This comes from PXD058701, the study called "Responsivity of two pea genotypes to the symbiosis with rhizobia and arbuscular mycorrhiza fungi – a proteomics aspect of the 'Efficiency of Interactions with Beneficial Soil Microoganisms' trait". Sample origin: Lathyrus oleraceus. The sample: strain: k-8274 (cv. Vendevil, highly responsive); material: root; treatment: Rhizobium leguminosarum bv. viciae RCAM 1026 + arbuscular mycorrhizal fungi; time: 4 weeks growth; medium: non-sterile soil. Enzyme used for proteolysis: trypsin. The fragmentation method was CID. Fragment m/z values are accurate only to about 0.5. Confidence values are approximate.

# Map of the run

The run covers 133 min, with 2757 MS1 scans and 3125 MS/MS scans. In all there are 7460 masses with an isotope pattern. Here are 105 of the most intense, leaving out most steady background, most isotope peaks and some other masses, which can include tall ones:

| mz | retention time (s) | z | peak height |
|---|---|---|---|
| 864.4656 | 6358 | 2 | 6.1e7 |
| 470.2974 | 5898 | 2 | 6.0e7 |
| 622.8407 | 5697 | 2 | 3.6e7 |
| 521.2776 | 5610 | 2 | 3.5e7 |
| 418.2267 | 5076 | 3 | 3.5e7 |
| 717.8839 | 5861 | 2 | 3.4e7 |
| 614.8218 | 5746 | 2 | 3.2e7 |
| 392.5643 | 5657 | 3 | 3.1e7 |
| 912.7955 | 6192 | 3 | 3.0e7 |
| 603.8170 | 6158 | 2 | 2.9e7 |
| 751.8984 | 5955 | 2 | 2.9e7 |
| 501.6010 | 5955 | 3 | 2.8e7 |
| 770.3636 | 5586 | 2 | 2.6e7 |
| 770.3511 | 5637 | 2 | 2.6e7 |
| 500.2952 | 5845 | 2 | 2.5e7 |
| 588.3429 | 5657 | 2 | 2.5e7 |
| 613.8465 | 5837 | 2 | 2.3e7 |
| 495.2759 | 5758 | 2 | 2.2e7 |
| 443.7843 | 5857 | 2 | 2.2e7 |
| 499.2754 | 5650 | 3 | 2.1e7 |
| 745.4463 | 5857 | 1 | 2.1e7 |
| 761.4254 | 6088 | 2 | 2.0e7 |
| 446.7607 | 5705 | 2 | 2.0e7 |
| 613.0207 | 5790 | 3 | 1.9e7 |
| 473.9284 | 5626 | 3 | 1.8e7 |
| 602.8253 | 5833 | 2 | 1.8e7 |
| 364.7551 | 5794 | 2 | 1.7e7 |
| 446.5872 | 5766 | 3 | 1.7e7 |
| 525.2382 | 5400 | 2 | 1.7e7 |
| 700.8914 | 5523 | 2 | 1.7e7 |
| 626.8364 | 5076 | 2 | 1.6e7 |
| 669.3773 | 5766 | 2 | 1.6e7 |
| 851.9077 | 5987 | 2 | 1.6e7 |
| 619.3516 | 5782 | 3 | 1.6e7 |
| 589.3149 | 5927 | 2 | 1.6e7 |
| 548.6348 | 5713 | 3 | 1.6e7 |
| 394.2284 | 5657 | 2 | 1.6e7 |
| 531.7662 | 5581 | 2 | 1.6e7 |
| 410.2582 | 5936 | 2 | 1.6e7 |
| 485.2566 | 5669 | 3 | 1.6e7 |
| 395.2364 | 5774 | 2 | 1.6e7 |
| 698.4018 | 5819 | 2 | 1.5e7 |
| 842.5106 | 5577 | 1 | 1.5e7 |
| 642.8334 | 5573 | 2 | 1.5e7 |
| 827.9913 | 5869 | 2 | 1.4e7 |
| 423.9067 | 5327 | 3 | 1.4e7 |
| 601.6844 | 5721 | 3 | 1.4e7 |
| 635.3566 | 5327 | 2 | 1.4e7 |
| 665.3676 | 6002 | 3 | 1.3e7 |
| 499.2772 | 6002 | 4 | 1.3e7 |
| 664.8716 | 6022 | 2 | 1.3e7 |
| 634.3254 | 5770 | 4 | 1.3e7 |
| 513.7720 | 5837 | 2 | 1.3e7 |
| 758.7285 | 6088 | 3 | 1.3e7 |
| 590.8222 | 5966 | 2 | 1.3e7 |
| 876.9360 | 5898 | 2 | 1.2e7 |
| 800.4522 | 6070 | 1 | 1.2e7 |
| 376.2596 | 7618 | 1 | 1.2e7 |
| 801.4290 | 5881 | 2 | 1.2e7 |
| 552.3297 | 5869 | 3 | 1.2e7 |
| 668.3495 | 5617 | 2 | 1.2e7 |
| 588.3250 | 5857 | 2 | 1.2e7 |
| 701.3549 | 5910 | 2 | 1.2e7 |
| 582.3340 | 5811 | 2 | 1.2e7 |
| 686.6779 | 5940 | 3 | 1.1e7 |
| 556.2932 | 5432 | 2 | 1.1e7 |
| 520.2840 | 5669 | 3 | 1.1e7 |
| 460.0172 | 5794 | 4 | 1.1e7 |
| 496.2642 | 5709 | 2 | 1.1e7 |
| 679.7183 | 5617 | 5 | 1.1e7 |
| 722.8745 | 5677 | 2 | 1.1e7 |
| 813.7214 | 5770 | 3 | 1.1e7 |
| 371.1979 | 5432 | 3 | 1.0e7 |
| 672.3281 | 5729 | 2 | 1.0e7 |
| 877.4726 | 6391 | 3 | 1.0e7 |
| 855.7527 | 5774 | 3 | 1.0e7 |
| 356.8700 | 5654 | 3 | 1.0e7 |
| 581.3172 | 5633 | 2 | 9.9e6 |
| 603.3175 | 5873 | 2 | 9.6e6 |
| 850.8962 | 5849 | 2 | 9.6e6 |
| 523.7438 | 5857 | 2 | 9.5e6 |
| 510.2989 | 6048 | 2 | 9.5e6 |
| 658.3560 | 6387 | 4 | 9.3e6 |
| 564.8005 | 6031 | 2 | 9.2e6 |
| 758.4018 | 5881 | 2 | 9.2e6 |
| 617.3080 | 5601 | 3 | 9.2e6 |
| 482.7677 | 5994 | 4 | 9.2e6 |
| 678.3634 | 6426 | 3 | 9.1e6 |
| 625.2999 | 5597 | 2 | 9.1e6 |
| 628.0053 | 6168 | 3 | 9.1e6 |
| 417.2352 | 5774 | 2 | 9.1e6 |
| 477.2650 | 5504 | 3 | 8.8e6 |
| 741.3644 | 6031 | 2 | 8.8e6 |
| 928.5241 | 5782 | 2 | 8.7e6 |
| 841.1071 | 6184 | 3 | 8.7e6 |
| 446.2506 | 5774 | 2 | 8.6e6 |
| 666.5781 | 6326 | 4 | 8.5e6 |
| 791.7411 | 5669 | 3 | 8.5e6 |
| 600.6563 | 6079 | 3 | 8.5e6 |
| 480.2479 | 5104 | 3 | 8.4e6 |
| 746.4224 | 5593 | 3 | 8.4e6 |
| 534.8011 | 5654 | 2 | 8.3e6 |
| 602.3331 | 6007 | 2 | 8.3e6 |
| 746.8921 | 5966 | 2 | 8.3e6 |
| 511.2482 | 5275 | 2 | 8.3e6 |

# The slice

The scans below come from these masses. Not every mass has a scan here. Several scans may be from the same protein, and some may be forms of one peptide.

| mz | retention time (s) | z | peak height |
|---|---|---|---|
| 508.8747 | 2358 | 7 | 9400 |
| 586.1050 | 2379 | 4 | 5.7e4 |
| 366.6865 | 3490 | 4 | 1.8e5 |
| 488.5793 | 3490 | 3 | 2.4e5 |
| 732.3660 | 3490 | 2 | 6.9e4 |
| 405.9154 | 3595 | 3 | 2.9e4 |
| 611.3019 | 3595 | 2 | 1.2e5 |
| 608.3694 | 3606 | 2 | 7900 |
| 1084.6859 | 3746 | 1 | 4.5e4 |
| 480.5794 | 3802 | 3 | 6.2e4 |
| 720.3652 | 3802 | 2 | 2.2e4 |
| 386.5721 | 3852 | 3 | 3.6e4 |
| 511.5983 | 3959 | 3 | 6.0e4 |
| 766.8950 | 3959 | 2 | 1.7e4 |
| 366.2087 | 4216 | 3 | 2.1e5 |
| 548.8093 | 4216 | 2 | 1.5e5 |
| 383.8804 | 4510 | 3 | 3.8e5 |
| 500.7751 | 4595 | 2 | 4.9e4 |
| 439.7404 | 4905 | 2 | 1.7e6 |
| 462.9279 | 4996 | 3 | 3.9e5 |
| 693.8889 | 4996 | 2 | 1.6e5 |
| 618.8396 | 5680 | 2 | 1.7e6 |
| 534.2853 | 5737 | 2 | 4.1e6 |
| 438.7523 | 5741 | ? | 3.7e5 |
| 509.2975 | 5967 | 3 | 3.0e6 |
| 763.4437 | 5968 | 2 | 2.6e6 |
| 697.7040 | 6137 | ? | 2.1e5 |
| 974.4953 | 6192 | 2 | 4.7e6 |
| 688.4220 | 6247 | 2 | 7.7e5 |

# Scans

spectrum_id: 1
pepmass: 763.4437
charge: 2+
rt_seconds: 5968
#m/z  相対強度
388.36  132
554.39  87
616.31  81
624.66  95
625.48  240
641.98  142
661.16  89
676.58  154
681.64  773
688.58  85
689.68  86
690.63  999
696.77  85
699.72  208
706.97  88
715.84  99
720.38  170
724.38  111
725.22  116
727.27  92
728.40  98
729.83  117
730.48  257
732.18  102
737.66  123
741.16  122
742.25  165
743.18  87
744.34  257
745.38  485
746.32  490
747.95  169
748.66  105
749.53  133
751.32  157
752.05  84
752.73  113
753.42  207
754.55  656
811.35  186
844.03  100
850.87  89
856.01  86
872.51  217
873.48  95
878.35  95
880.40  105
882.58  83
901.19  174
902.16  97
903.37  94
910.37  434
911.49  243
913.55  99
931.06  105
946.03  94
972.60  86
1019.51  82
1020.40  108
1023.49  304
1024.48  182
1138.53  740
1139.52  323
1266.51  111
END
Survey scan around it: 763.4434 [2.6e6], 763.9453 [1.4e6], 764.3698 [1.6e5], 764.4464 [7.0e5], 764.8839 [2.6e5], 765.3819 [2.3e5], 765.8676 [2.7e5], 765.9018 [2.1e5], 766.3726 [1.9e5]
Annotated peaks: 388.36: y3 | 616.31: y5 | 811.35: b6 | 910.37: b7 | 1023.49: b8 | 1138.53: b9 | 690.63: b11++ | 754.55: p-H2O++ | 911.49: b7 isotope | 1024.48: b8 isotope | 1139.52: b9 isotope
First choice: SFKYVWVLDKLK
ID confidence: probable, 95%
From: Uncharacterized protein (KIW84_064258, A0A9D4WB68)

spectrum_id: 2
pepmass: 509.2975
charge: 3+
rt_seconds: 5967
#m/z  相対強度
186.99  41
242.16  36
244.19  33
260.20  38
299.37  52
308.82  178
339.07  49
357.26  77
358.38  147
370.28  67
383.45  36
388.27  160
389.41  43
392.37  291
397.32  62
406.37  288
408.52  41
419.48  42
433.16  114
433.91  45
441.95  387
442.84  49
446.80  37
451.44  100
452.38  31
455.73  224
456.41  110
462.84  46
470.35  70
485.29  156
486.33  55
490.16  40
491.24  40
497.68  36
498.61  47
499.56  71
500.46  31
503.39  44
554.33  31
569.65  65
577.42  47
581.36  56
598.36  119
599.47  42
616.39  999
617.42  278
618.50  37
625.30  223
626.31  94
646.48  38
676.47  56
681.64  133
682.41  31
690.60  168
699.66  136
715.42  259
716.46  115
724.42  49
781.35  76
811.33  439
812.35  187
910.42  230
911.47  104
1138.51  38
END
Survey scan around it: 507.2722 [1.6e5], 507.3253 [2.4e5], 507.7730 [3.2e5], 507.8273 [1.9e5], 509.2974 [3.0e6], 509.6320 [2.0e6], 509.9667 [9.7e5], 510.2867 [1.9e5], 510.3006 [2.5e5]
The same neutral mass as scan 1, in a different charge state and at about the same time. The peaks in common include that scan's b6, b7, b9, b11++, y3 and y5.
Annotated peaks: 260.20: y2 | 388.27: y3 | 616.39: y5 | 308.82: y5++ | 715.42: y6 | 358.38: y6++ | 451.44: y7++ | 646.48: y10++ | 625.30: b5 | 811.33: b6 | 406.37: b6++ | 910.42: b7 | 455.73: b7++ | 1138.51: b9 | 690.60: b11++ | 242.16: y2-H2O | 370.28: y3-H2O | 485.29: y4-H2O | 598.36: y5-H2O | 389.41: y3 isotope | 599.47: y5-H2O isotope | 617.42: y5 isotope | 626.31: b5 isotope | 716.46: y6 isotope | 812.35: b6 isotope | 911.47: b7 isotope
First choice: SFKYVWVLDKLK
ID confidence: confident, 99%
From: Uncharacterized protein (KIW84_064258, A0A9D4WB68)

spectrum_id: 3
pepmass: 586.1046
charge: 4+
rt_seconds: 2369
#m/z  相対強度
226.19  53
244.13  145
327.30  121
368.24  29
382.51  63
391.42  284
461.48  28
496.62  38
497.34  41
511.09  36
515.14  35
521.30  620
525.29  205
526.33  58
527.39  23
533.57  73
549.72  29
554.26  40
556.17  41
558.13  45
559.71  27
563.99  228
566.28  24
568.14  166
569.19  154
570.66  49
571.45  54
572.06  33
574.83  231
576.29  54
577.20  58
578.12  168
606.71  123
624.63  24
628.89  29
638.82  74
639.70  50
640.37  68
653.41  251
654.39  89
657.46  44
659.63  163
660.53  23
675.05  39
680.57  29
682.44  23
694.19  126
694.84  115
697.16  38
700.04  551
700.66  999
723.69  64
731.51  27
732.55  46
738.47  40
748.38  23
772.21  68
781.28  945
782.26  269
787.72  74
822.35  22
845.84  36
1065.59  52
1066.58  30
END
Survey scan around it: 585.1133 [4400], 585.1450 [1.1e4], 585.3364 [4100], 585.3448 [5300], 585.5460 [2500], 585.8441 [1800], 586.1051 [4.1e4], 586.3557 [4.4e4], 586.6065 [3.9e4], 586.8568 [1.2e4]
Annotated peaks: none made
First choice: unidentified

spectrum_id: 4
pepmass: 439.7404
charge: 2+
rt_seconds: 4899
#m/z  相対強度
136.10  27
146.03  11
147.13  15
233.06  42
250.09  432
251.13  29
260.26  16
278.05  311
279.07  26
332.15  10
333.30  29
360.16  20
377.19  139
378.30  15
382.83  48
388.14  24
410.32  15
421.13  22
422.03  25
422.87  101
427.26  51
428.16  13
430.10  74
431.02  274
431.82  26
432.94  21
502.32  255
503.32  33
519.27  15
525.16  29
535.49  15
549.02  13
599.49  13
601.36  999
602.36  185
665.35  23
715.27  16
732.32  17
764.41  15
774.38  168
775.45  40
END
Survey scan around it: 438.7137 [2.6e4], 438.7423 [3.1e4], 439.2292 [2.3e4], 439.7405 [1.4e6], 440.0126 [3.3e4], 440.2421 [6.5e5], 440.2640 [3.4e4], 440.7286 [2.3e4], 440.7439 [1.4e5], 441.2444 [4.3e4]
Annotated peaks: 147.13: y1 | 388.14: y3 | 502.32: y4 | 601.36: y5 | 382.83: y6++ | 278.05: b2 | 377.19: b3 | 732.32: b6 | 360.16: b3-NH3 | 250.09: a2 | 431.02: p-H2O++ | 136.10: imm Y | 378.30: b3 isotope | 503.32: y4 isotope | 602.36: y5 isotope
First choice: NYVNQLK
ID confidence: confident, 99%
From: SCP domain-containing protein (KIW84_015602, A0A9D5BR92)

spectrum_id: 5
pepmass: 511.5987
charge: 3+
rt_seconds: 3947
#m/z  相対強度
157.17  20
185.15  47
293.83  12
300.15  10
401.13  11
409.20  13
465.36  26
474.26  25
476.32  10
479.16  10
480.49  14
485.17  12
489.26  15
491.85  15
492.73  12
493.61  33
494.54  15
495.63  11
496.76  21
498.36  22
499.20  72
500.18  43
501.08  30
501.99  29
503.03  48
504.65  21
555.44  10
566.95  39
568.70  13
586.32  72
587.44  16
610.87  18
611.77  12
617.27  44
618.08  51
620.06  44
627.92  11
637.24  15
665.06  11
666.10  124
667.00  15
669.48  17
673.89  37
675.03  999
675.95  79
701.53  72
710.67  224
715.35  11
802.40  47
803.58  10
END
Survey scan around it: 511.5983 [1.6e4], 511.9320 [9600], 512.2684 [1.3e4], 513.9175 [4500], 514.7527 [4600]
Annotated peaks: 586.32: y5 | 802.40: y7 | 566.95: y10++ | 617.27: y11++ | 675.03: y12++ | 710.67: y13++ | 185.15: b2 | 666.10: y12-H2O++ | 587.44: y5 isotope | 803.58: y7 isotope
First choice: LADTDSKSEPQTIK
ID confidence: confident, 99%
From: Ras- protein RABE1a (KIW84_031801, A0A9D4XRM0)

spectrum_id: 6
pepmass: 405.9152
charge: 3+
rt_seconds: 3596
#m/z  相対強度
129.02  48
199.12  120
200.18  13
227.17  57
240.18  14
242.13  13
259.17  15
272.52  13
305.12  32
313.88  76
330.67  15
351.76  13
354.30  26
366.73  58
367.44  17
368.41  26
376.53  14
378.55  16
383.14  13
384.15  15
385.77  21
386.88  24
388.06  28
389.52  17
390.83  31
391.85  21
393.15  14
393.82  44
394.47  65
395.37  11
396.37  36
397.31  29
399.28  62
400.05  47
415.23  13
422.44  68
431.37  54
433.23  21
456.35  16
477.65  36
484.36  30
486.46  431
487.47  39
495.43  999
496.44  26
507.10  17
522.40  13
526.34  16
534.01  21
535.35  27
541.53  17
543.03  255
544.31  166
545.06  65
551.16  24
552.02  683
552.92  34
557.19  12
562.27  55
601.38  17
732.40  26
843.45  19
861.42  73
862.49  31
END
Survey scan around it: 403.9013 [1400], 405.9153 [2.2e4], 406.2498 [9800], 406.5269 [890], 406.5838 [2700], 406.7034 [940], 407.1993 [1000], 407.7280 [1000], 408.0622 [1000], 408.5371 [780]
Annotated peaks: 305.12: y3 | 433.23: y4 | 562.27: y5 | 732.40: y7 | 366.73: y7++ | 861.42: y8 | 431.37: y8++ | 495.43: y9++ | 552.02: y10++ | 227.17: b2 | 484.36: b4 | 535.35: b10++ | 129.02: y1-H2O | 544.31: y5-H2O | 486.46: y9-H2O++ | 543.03: y10-H2O++ | 199.12: a2 | 862.49: y8 isotope
First choice: ILKEGIEKTGK
ID confidence: confident, 99%
From: Glutamate decarboxylase (KIW84_013454, A0A9D5BKE5)

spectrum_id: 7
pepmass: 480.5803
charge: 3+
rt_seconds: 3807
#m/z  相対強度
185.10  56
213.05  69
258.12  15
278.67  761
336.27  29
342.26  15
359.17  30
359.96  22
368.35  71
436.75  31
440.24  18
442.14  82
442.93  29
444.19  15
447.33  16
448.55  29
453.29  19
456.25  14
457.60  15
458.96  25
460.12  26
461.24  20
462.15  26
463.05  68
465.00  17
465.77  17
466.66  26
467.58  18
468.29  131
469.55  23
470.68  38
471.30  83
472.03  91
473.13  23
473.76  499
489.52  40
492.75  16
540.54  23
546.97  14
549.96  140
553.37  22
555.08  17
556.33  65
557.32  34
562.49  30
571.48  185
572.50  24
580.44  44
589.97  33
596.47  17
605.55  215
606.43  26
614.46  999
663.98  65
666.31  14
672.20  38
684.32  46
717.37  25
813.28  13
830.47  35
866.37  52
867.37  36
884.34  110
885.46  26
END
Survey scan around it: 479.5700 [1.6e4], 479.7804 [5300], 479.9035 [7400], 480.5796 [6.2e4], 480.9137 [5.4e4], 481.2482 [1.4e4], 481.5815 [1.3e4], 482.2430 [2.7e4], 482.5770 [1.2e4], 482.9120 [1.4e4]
Annotated peaks: 556.33: y4 | 278.67: y4++ | 549.96: y9++ | 614.46: y10++ | 663.98: y11++ | 213.05: b2 | 884.34: b8 | 185.10: a2 | 442.14: y7++ or y3-NH3 | 605.55: y10-H2O++ or y10-NH3++ | 885.46: b8 isotope
First choice: IVENTPDDPRQR
ID confidence: confident, 98%
From: UDP-glucuronate decarboxylase (KIW84_075953, A0A9D4VY63)

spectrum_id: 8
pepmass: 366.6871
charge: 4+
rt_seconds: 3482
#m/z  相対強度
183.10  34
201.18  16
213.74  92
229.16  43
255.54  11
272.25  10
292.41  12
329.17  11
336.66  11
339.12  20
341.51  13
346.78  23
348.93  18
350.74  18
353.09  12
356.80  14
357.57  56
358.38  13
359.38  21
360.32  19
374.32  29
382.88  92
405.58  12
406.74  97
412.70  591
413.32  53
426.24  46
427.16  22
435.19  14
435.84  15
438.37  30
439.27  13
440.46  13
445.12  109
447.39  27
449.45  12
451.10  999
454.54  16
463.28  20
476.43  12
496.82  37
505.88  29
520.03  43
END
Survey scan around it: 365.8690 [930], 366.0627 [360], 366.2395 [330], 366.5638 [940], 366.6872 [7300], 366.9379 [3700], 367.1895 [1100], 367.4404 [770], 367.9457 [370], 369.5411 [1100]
Annotated peaks: 426.24: y4 | 213.74: y4++ | 382.88: y8++ | 447.39: y9++ | 496.82: y10++ | 412.70: y12+++ | 229.16: b2 | 520.03: b10++ | 406.74: y12-H2O+++ | 445.12: y13-H2O+++ | 451.10: b9++ or y13+++
First choice: LDDKVESGGHPGPR
ID confidence: confident, 99%
From: Nitrile-specifier protein 5 (KIW84_010205, A0A9D4YJB3)

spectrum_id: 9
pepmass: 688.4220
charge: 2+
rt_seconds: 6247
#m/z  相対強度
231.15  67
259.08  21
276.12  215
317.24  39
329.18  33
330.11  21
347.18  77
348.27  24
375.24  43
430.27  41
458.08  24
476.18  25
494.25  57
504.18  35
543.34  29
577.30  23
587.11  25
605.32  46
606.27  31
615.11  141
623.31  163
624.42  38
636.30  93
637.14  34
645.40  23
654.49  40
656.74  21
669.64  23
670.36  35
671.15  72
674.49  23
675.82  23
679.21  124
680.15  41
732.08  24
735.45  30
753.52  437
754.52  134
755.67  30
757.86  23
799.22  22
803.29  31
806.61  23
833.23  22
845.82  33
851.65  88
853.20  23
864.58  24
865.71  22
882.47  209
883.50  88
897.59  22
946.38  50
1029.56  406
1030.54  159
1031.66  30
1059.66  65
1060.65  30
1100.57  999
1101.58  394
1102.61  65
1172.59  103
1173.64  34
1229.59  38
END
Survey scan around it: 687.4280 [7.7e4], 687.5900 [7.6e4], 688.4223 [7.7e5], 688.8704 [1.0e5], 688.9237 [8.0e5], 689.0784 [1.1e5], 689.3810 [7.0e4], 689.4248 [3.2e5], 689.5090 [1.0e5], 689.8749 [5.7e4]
Annotated peaks: 317.24: y3 | 430.27: y4 | 543.34: y5 | 753.52: y7 | 882.47: y8 | 1029.56: y9 | 1100.57: y10 | 615.11: y11++ | 276.12: b2 | 347.18: b3 | 494.25: b4 | 623.31: b5 | 1059.66: b9 | 1172.59: b10 | 1229.59: b11 | 735.45: y7-H2O | 864.58: y8-H2O | 259.08: b2-NH3 | 329.18: b3-H2O | 476.18: b4-H2O | 605.32: b5-H2O | 679.21: p-H2O++ | 624.42: b5 isotope | 754.52: y7 isotope | 883.50: y8 isotope | 1030.54: y9 isotope | 1060.65: b9 isotope | 1101.58: y10 isotope | 1173.64: b10 isotope
First choice: FKAFEPILLLGK
ID confidence: confident, 99%
From: 40S ribosomal protein S16 (KIW84_010238, A0A9D4YMT2)

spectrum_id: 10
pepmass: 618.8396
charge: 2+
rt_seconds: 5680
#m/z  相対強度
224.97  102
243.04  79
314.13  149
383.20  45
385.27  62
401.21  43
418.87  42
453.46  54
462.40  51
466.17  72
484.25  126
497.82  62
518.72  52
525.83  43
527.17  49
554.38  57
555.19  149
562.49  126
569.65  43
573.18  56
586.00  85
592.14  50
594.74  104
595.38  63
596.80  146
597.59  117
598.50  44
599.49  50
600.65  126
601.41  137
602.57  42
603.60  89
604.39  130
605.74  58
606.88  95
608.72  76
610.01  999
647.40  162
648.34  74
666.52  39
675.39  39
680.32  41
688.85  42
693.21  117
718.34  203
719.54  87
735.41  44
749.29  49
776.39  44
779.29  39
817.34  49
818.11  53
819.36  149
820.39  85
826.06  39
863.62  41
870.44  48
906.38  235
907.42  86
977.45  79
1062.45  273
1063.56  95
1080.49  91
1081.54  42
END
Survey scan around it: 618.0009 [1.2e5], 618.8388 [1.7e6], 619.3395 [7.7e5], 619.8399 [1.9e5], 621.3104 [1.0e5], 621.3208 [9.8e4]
Annotated peaks: 735.41: y6 | 418.87: y7++ | 497.82: y9++ | 554.38: y10++ | 243.04: b2 | 314.13: b3 | 401.21: b4 | 573.18: b6 | 906.38: b9 | 1062.45: b10 | 385.27: y3-NH3 | 647.40: y5-NH3 | 819.36: y7-NH3 | 977.45: y9-NH3 | 224.97: b2-H2O | 383.20: b4-H2O | 555.19: b6-H2O | 817.34: b8-H2O | 484.25: b5-H2O or y4-NH3 | 718.34: b7-H2O or y6-NH3 | 610.01: p-H2O++ | 648.34: y5-NH3 isotope | 820.39: y7-NH3 isotope | 907.42: b9 isotope | 1063.56: b10 isotope
First choice: (+42.01)-SLASTAYVARR
ID confidence: confident, 99%
From: NADH dehydrogenase [ubiquinone] 1 beta subcomplex subunit 9 (KIW84_050111, A0A9D5A8Y8)

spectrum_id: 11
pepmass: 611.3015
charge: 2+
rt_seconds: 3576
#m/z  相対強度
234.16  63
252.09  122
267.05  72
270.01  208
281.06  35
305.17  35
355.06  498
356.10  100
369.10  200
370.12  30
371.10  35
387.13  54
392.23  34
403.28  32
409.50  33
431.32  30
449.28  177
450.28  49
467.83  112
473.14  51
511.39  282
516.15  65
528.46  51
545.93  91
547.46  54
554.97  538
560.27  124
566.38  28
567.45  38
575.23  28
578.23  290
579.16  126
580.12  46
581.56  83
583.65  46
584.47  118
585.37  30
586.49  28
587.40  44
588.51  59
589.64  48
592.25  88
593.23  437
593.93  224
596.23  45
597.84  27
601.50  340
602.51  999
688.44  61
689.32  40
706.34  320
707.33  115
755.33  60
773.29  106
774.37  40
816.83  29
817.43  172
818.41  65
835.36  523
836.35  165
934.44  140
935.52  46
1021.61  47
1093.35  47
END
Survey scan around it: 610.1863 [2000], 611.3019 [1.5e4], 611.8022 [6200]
Annotated peaks: 234.16: y2 | 305.17: y3 | 392.23: y4 | 449.28: y5 | 578.23: y6 | 706.34: y7 | 835.36: y8 | 934.44: y9 | 467.83: y9++ | 1021.61: y10 | 511.39: y10++ | 554.97: y11++ | 387.13: b4 | 516.15: b5 | 773.29: b7 | 560.27: y6-H2O | 817.43: y8-H2O | 545.93: y11-H2O++ | 270.01: b3-H2O | 369.10: b4-H2O | 755.33: b7-H2O | 602.51: p-H2O++ | 450.28: y5 isotope | 579.16: y6 isotope | 707.33: y7 isotope | 774.37: b7 isotope | 836.35: y8 isotope | 935.52: y9 isotope
First choice: (+42.01)-ASSVEKEGSASK
ID confidence: confident, 99%
From: MBD domain-containing protein (KIW84_041313, A0A9D4X7X2)

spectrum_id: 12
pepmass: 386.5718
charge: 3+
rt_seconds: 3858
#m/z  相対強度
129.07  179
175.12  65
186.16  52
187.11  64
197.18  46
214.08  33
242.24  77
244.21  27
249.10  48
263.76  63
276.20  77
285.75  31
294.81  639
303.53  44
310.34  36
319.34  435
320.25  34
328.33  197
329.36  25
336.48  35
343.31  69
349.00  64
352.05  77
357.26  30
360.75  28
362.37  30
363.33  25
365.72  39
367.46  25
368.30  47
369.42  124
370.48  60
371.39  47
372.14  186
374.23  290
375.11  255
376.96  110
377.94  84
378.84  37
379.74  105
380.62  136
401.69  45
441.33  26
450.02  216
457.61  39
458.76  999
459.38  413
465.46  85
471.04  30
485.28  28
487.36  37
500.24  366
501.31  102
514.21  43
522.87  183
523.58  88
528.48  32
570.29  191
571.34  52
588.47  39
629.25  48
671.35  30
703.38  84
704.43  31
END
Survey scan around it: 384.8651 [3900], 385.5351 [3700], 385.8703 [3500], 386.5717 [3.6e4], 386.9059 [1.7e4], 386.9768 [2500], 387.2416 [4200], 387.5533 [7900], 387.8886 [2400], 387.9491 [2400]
Annotated peaks: 175.12: y1 | 374.23: y3 | 487.36: y4 | 588.47: y5 | 294.81: y5++ | 703.38: y6 | 458.76: y8++ | 522.87: y9++ | 242.24: b2 | 570.29: b5 | 671.35: b6 | 380.62: p-H2O+++ | 571.34: b5 isotope | 704.43: y6 isotope
First choice: LKNVDTIAKR
ID confidence: confident, 99%
From: ATP synthase subunit O, mitochondrial (KIW84_055786, A0A9D5AKD5)

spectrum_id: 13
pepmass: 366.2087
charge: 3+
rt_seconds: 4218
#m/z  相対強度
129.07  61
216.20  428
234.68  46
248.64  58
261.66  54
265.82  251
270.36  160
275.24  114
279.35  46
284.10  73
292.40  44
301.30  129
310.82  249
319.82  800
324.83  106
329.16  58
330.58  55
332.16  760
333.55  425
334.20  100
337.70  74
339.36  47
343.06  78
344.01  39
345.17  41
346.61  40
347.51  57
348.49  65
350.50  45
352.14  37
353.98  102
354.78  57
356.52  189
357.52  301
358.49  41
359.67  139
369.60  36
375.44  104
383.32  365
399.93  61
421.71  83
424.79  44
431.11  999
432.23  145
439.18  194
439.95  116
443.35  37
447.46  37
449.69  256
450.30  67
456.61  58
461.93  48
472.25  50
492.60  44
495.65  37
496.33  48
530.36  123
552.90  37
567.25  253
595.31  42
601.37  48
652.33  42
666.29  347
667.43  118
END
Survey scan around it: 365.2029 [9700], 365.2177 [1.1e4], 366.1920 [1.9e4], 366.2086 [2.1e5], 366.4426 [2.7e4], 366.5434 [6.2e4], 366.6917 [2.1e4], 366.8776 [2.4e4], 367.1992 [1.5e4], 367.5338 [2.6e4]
Annotated peaks: 275.24: y2 | 332.16: y3 | 431.11: y4 | 216.20: y4++ | 530.36: y5 | 265.82: y5++ | 601.37: y6 | 301.30: y6++ | 357.52: y7++ | 461.93: y9++ | 567.25: b6 | 666.29: b7 | 333.55: b7++ | 324.83: b7-H2O++ | 383.32: b8++ or b4 | 432.23: y4 isotope | 667.43: b7 isotope
First choice: SSHAIAVVGQK
ID confidence: confident, 99%
From: Nitrile-specifier protein 5 (KIW84_010205, A0A9D4YJB3)

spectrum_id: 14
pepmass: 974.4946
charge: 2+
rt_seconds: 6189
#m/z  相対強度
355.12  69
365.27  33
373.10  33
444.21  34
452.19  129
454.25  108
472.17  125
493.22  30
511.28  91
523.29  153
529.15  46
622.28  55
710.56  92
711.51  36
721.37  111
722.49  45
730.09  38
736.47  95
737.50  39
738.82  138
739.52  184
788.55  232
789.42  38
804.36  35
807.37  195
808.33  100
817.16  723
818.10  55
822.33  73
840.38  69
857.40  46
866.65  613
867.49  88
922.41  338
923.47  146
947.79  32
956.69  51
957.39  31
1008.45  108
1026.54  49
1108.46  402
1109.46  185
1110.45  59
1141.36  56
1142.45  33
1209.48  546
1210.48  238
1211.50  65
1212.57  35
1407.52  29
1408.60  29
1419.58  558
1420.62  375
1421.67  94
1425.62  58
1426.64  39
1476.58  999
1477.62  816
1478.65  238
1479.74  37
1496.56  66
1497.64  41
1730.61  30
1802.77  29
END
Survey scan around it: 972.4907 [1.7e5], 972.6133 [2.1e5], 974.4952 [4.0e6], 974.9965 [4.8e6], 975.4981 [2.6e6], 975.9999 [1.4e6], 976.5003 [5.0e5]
Annotated peaks: 365.27: y3 | 452.19: y4 | 523.29: y5 | 622.28: y6 | 736.47: y7 | 807.37: y8 | 922.41: y9 | 1108.46: y10 | 1209.48: y11 | 1419.58: y13 | 710.56: y13++ | 1476.58: y14 | 738.82: y14++ | 788.55: y15++ | 817.16: y16++ | 866.65: y17++ | 373.10: b4 | 472.17: b5 | 529.15: b6 | 739.52: b8 | 840.38: b9 | 1026.54: b10 | 1141.36: b11 | 1425.62: b14 | 1496.56: b15 | 1730.61: b17 | 355.12: b4-H2O | 454.25: b5-H2O | 511.28: b6-H2O | 721.37: b8-H2O | 822.33: b9-H2O | 1008.45: b10-H2O | 1407.52: b14-H2O | 1408.60: b14-NH3 | 444.21: a5 | 722.49: b8-H2O isotope | 737.50: y7 isotope | 808.33: y8 isotope | 923.47: y9 isotope | 1109.46: y10 isotope | 1142.45: b11 isotope | 1210.48: y11 isotope | 1420.62: y13 isotope | 1426.64: b14 isotope | 1477.62: y14 isotope | 1497.64: b15 isotope
First choice: SEVGVGPITWDANVASFAK
ID confidence: confident, 99%
From: SCP domain-containing protein (KIW84_015602, A0A9D5BR92)

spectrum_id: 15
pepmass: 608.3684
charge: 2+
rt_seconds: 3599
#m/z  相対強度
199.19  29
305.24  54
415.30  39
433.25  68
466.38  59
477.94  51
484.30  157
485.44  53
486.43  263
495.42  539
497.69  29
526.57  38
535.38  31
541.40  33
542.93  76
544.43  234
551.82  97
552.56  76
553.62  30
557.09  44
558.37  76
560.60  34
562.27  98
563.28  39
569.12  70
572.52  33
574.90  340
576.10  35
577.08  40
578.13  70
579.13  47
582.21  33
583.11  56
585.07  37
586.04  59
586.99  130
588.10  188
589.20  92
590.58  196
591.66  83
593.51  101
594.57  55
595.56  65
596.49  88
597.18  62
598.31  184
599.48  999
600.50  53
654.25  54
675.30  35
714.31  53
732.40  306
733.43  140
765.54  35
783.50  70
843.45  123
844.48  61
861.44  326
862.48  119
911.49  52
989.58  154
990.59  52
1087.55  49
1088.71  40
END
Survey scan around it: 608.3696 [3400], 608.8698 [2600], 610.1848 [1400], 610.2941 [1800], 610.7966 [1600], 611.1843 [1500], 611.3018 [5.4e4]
Same neutral mass as scan 6, in a different charge state and at about the same time. The peaks in common include that scan's b4, y3, y4, y5, y7, y8, y9++ and y10++.
Annotated peaks: 305.24: y3 | 433.25: y4 | 562.27: y5 | 675.30: y6 | 732.40: y7 | 861.44: y8 | 989.58: y9 | 495.42: y9++ | 551.82: y10++ | 484.30: b4 | 541.40: b5 | 654.25: b6 | 783.50: b7 | 911.49: b8 | 415.30: y4-H2O | 714.31: y7-H2O | 843.45: y8-H2O | 486.43: y9-H2O++ | 466.38: b4-H2O | 199.19: a2 | 599.48: p-H2O++ | 485.44: b4 isotope | 563.28: y5 isotope | 733.43: y7 isotope | 862.48: y8 isotope | 990.59: y9 isotope
First choice: ILKEGIEKTGK
ID confidence: confident, 99%
From: Glutamate decarboxylase (KIW84_013454, A0A9D5BKE5)

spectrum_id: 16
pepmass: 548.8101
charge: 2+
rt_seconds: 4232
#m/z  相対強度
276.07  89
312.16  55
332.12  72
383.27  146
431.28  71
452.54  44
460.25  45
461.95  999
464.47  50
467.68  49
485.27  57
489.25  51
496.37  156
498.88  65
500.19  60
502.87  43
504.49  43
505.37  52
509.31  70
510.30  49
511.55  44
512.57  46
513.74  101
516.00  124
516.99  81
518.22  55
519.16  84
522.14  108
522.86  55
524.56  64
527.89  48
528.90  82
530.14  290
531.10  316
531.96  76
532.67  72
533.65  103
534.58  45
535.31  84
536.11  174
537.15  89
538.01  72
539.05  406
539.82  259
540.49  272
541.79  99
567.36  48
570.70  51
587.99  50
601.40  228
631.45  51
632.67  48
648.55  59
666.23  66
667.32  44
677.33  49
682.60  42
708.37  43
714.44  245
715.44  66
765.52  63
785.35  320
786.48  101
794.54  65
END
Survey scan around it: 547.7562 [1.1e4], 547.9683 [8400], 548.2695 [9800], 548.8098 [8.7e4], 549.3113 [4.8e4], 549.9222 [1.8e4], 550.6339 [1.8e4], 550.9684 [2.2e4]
The same neutral mass as scan 13, at another charge and at about the same time. The peaks in common include scan 13's b6, b7, y3, y4, y5, y6 and y9++.
Annotated peaks: 332.12: y3 | 431.28: y4 | 530.14: y5 | 601.40: y6 | 714.44: y7 | 785.35: y8 | 461.95: y9++ | 312.16: b3 | 383.27: b4 | 496.37: b5 | 567.36: b6 | 666.23: b7 | 765.52: b8 | 715.44: y7 isotope | 786.48: y8 isotope
First choice: SSHAIAVVGQK
ID confidence: confident, 99%
From: Nitrile-specifier protein 5 (KIW84_010205, A0A9D4YJB3)

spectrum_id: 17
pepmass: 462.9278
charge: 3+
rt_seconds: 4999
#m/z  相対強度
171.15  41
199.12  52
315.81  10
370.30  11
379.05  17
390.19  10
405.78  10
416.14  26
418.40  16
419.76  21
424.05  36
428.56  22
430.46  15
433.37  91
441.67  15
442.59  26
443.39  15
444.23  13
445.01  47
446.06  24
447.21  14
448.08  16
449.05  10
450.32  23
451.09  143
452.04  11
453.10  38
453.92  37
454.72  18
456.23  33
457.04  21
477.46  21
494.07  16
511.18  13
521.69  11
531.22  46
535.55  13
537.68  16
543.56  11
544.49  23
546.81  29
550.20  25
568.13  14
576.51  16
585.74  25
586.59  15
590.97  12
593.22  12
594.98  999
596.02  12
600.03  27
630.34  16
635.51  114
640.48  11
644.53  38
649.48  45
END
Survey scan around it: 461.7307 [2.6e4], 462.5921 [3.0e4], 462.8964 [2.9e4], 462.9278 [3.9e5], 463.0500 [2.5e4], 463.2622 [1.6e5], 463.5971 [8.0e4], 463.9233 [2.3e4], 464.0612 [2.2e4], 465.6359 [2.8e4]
Annotated peaks: 416.14: y3 | 531.22: y4 | 544.49: y9++ | 594.98: y10++ | 644.53: y11++ | 199.12: b2 | 635.51: y11-H2O++ | 171.15: a2
First choice: VVTTRAEVDLQR
ID confidence: probable, 90%
From: Annexin (KIW84_071456, A0A9D4VIB4)

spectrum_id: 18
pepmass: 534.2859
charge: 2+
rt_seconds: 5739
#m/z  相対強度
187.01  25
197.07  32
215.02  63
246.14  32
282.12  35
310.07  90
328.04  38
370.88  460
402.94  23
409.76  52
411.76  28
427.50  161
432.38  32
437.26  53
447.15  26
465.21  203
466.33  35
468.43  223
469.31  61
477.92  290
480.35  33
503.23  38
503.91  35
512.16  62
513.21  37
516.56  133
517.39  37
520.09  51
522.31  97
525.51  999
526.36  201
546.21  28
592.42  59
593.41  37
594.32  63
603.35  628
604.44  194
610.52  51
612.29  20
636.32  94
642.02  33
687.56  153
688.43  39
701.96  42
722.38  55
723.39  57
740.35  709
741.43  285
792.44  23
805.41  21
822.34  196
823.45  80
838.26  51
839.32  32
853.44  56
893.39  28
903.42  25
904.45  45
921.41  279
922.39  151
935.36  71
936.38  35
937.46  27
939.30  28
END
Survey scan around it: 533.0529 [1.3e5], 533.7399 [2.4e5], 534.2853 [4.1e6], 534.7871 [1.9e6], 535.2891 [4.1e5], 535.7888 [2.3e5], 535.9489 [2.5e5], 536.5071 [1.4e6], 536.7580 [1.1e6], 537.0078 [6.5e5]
Annotated peaks: 246.14: y2 | 432.38: y3 | 546.21: y4 | 603.35: y5 | 740.35: y6 | 370.88: y6++ | 853.44: y7 | 427.50: y7++ | 477.92: y8++ | 215.02: b2 | 465.21: b4 | 522.31: b5 | 636.32: b6 | 822.34: b7 | 921.41: b8 | 722.38: y6-H2O | 723.39: y6-NH3 | 197.07: b2-H2O | 310.07: b3-H2O | 447.15: b4-H2O | 805.41: b7-NH3 | 903.42: b8-H2O | 904.45: b8-NH3 | 187.01: a2 | 437.26: a4 | 893.39: a8 | 525.51: p-H2O++ | 466.33: b4 isotope | 604.44: y5 isotope | 741.43: y6 isotope | 823.45: b7 isotope | 922.39: b8 isotope
First choice: (+42.01)-ATLHGNWVK
ID confidence: confident, 99%
From: Nitrile-specifier protein 5 (KIW84_010205, A0A9D4YJB3)

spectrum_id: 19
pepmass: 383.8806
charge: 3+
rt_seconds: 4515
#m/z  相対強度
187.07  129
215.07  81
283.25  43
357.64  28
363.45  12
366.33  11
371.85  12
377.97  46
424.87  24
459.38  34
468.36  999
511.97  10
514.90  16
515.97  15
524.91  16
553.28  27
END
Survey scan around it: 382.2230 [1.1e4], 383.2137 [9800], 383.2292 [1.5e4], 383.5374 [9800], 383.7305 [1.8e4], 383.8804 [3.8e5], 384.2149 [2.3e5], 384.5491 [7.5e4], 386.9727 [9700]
Annotated peaks: 468.36: y9++ | 215.07: b2 | 459.38: y9-H2O++ | 187.07: a2 | 377.97: p-H2O+++
First choice: TLGEGNFGKVK
ID confidence: possible, 60%
Other possibilities: anything else (possible, 40%)
From: non-specific serine/threonine protein kinase (KIW84_010393, A0A9D4YJX3), if the peptide is right

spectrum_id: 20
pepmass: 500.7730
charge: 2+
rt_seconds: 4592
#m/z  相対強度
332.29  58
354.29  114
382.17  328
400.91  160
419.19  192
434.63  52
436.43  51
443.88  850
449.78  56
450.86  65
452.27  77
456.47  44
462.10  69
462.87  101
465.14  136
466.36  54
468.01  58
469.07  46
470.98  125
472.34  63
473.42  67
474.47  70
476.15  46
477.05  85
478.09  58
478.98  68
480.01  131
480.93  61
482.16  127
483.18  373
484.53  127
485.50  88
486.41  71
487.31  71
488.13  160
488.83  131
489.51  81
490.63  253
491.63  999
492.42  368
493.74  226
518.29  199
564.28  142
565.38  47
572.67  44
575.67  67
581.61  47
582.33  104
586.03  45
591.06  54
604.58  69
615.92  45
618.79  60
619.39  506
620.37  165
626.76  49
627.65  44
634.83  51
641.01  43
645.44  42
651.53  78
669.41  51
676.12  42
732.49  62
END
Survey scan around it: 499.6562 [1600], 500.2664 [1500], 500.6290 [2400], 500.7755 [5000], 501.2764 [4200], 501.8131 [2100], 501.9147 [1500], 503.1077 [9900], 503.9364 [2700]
Annotated peaks: 419.19: y4 | 518.29: y5 | 619.39: y6 | 732.49: y7 | 443.88: y9++ | 382.17: b5 | 483.18: b6 | 582.33: b7 | 669.41: b8 | 465.14: b6-H2O | 564.28: b7-H2O | 491.63: p-H2O++ | 565.38: b7-H2O isotope | 620.37: y6 isotope
First choice: GGPGLTVSQGK
ID confidence: probable, 90%
From: Nitrile-specifier protein 5 (KIW84_010205, A0A9D4YJB3)

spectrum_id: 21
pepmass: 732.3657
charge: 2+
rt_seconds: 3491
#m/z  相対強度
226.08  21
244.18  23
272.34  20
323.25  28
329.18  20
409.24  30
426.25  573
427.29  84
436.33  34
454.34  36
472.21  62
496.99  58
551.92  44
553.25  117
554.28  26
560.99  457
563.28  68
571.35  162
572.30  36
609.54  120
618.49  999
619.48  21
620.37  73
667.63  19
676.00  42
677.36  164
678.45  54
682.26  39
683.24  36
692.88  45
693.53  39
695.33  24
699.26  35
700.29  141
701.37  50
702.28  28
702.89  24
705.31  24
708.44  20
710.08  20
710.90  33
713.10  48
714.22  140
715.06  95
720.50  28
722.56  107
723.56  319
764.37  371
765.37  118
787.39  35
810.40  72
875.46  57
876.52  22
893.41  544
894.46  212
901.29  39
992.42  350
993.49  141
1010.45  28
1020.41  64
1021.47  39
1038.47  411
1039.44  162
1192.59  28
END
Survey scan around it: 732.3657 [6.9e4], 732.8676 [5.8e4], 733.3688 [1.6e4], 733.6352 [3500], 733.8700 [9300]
Annotated peaks: 329.18: y3 | 426.25: y4 | 563.28: y5 | 620.37: y6 | 677.36: y7 | 764.37: y8 | 893.41: y9 | 992.42: y10 | 560.99: y11++ | 618.49: y12++ | 676.00: y13++ | 472.21: b4 | 571.35: b5 | 700.29: b6 | 787.39: b7 | 901.29: b9 | 1038.47: b10 | 1192.59: b12 | 409.24: y4-NH3 | 875.46: y9-H2O | 609.54: y12-H2O++ | 454.34: b4-H2O | 553.25: b5-H2O | 682.26: b6-H2O | 1020.41: b10-H2O | 1010.45: a10 | 723.56: p-H2O++ | 427.29: y4 isotope | 572.30: b5 isotope | 678.45: y7 isotope | 701.37: b6 isotope | 765.37: y8 isotope | 876.52: y9-H2O isotope | 894.46: y9 isotope | 993.49: y10 isotope | 1039.44: b10 isotope
First choice: LDDKVESGGHPGPR
ID confidence: confident, 99%
From: Nitrile-specifier protein 5 (KIW84_010205, A0A9D4YJB3)

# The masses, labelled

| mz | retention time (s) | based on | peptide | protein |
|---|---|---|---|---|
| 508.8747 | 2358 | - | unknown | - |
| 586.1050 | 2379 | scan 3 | unknown | - |
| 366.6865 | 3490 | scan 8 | LDDKVESGGHPGPR | Nitrile-specifier protein 5 (A0A9D4YJB3) |
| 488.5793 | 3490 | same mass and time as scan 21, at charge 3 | LDDKVESGGHPGPR | Nitrile-specifier protein 5 (A0A9D4YJB3) |
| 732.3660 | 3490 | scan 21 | LDDKVESGGHPGPR | Nitrile-specifier protein 5 (A0A9D4YJB3) |
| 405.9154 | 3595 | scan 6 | ILKEGIEKTGK | Glutamate decarboxylase (A0A9D5BKE5) |
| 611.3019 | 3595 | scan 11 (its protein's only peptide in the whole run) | (+42.01)-ASSVEKEGSASK | MBD domain-containing protein (A0A9D4X7X2) (rests on one peptide) |
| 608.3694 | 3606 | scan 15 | ILKEGIEKTGK | Glutamate decarboxylase (A0A9D5BKE5) |
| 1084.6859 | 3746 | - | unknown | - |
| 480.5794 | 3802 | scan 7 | IVENTPDDPRQR | UDP-glucuronate decarboxylase (A0A9D4VY63) |
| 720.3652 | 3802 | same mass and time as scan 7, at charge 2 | IVENTPDDPRQR | UDP-glucuronate decarboxylase (A0A9D4VY63) |
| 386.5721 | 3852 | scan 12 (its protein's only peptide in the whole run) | LKNVDTIAKR | ATP synthase subunit O, mitochondrial (A0A9D5AKD5) (rests on one peptide) |
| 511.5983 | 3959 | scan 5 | LADTDSKSEPQTIK | Ras- protein RABE1a (A0A9D4XRM0) |
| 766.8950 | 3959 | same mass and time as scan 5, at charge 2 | LADTDSKSEPQTIK | Ras- protein RABE1a (A0A9D4XRM0) |
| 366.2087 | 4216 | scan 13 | SSHAIAVVGQK | Nitrile-specifier protein 5 (A0A9D4YJB3) |
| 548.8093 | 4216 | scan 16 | SSHAIAVVGQK | Nitrile-specifier protein 5 (A0A9D4YJB3) |
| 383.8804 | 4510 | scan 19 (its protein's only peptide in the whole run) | TLGEGNFGKVK (uncertain) | non-specific serine/threonine protein kinase (A0A9D4YJX3), if the peptide is right (rests on one peptide) |
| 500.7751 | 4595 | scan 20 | GGPGLTVSQGK | Nitrile-specifier protein 5 (A0A9D4YJB3) |
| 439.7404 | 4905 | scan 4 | NYVNQLK | SCP domain-containing protein (A0A9D5BR92) |
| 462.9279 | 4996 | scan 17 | VVTTRAEVDLQR | Annexin (A0A9D4VIB4) |
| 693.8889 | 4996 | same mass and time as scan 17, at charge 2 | VVTTRAEVDLQR | Annexin (A0A9D4VIB4) |
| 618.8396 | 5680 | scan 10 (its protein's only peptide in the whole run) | (+42.01)-SLASTAYVARR | NADH dehydrogenase [ubiquinone] 1 beta subcomplex subunit 9 (A0A9D5A8Y8) (rests on one peptide) |
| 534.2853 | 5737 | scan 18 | (+42.01)-ATLHGNWVK | Nitrile-specifier protein 5 (A0A9D4YJB3) |
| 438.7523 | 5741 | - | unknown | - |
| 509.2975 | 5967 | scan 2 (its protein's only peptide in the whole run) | SFKYVWVLDKLK | Uncharacterized protein (A0A9D4WB68) (rests on one peptide) |
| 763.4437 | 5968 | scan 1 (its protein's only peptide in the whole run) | SFKYVWVLDKLK | Uncharacterized protein (A0A9D4WB68) (rests on one peptide) |
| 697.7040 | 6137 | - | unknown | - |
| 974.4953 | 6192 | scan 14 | SEVGVGPITWDANVASFAK | SCP domain-containing protein (A0A9D5BR92) |
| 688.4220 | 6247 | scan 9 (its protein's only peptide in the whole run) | FKAFEPILLLGK | 40S ribosomal protein S16 (A0A9D4YMT2) (rests on one peptide) |

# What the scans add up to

- Scans 4 and 14: 2 peptides of SCP domain-containing protein (KIW84_015602, A0A9D5BR92). These scans cover residues 19-44 of its 157 residues.
- Scans 8, 13, 16, 18, 20 and 21: 4 peptides of Nitrile-specifier protein 5 (KIW84_010205, A0A9D4YJB3). These scans cover residues 2-10, 22-32, 175-185 and 272-285 of its 325 residues.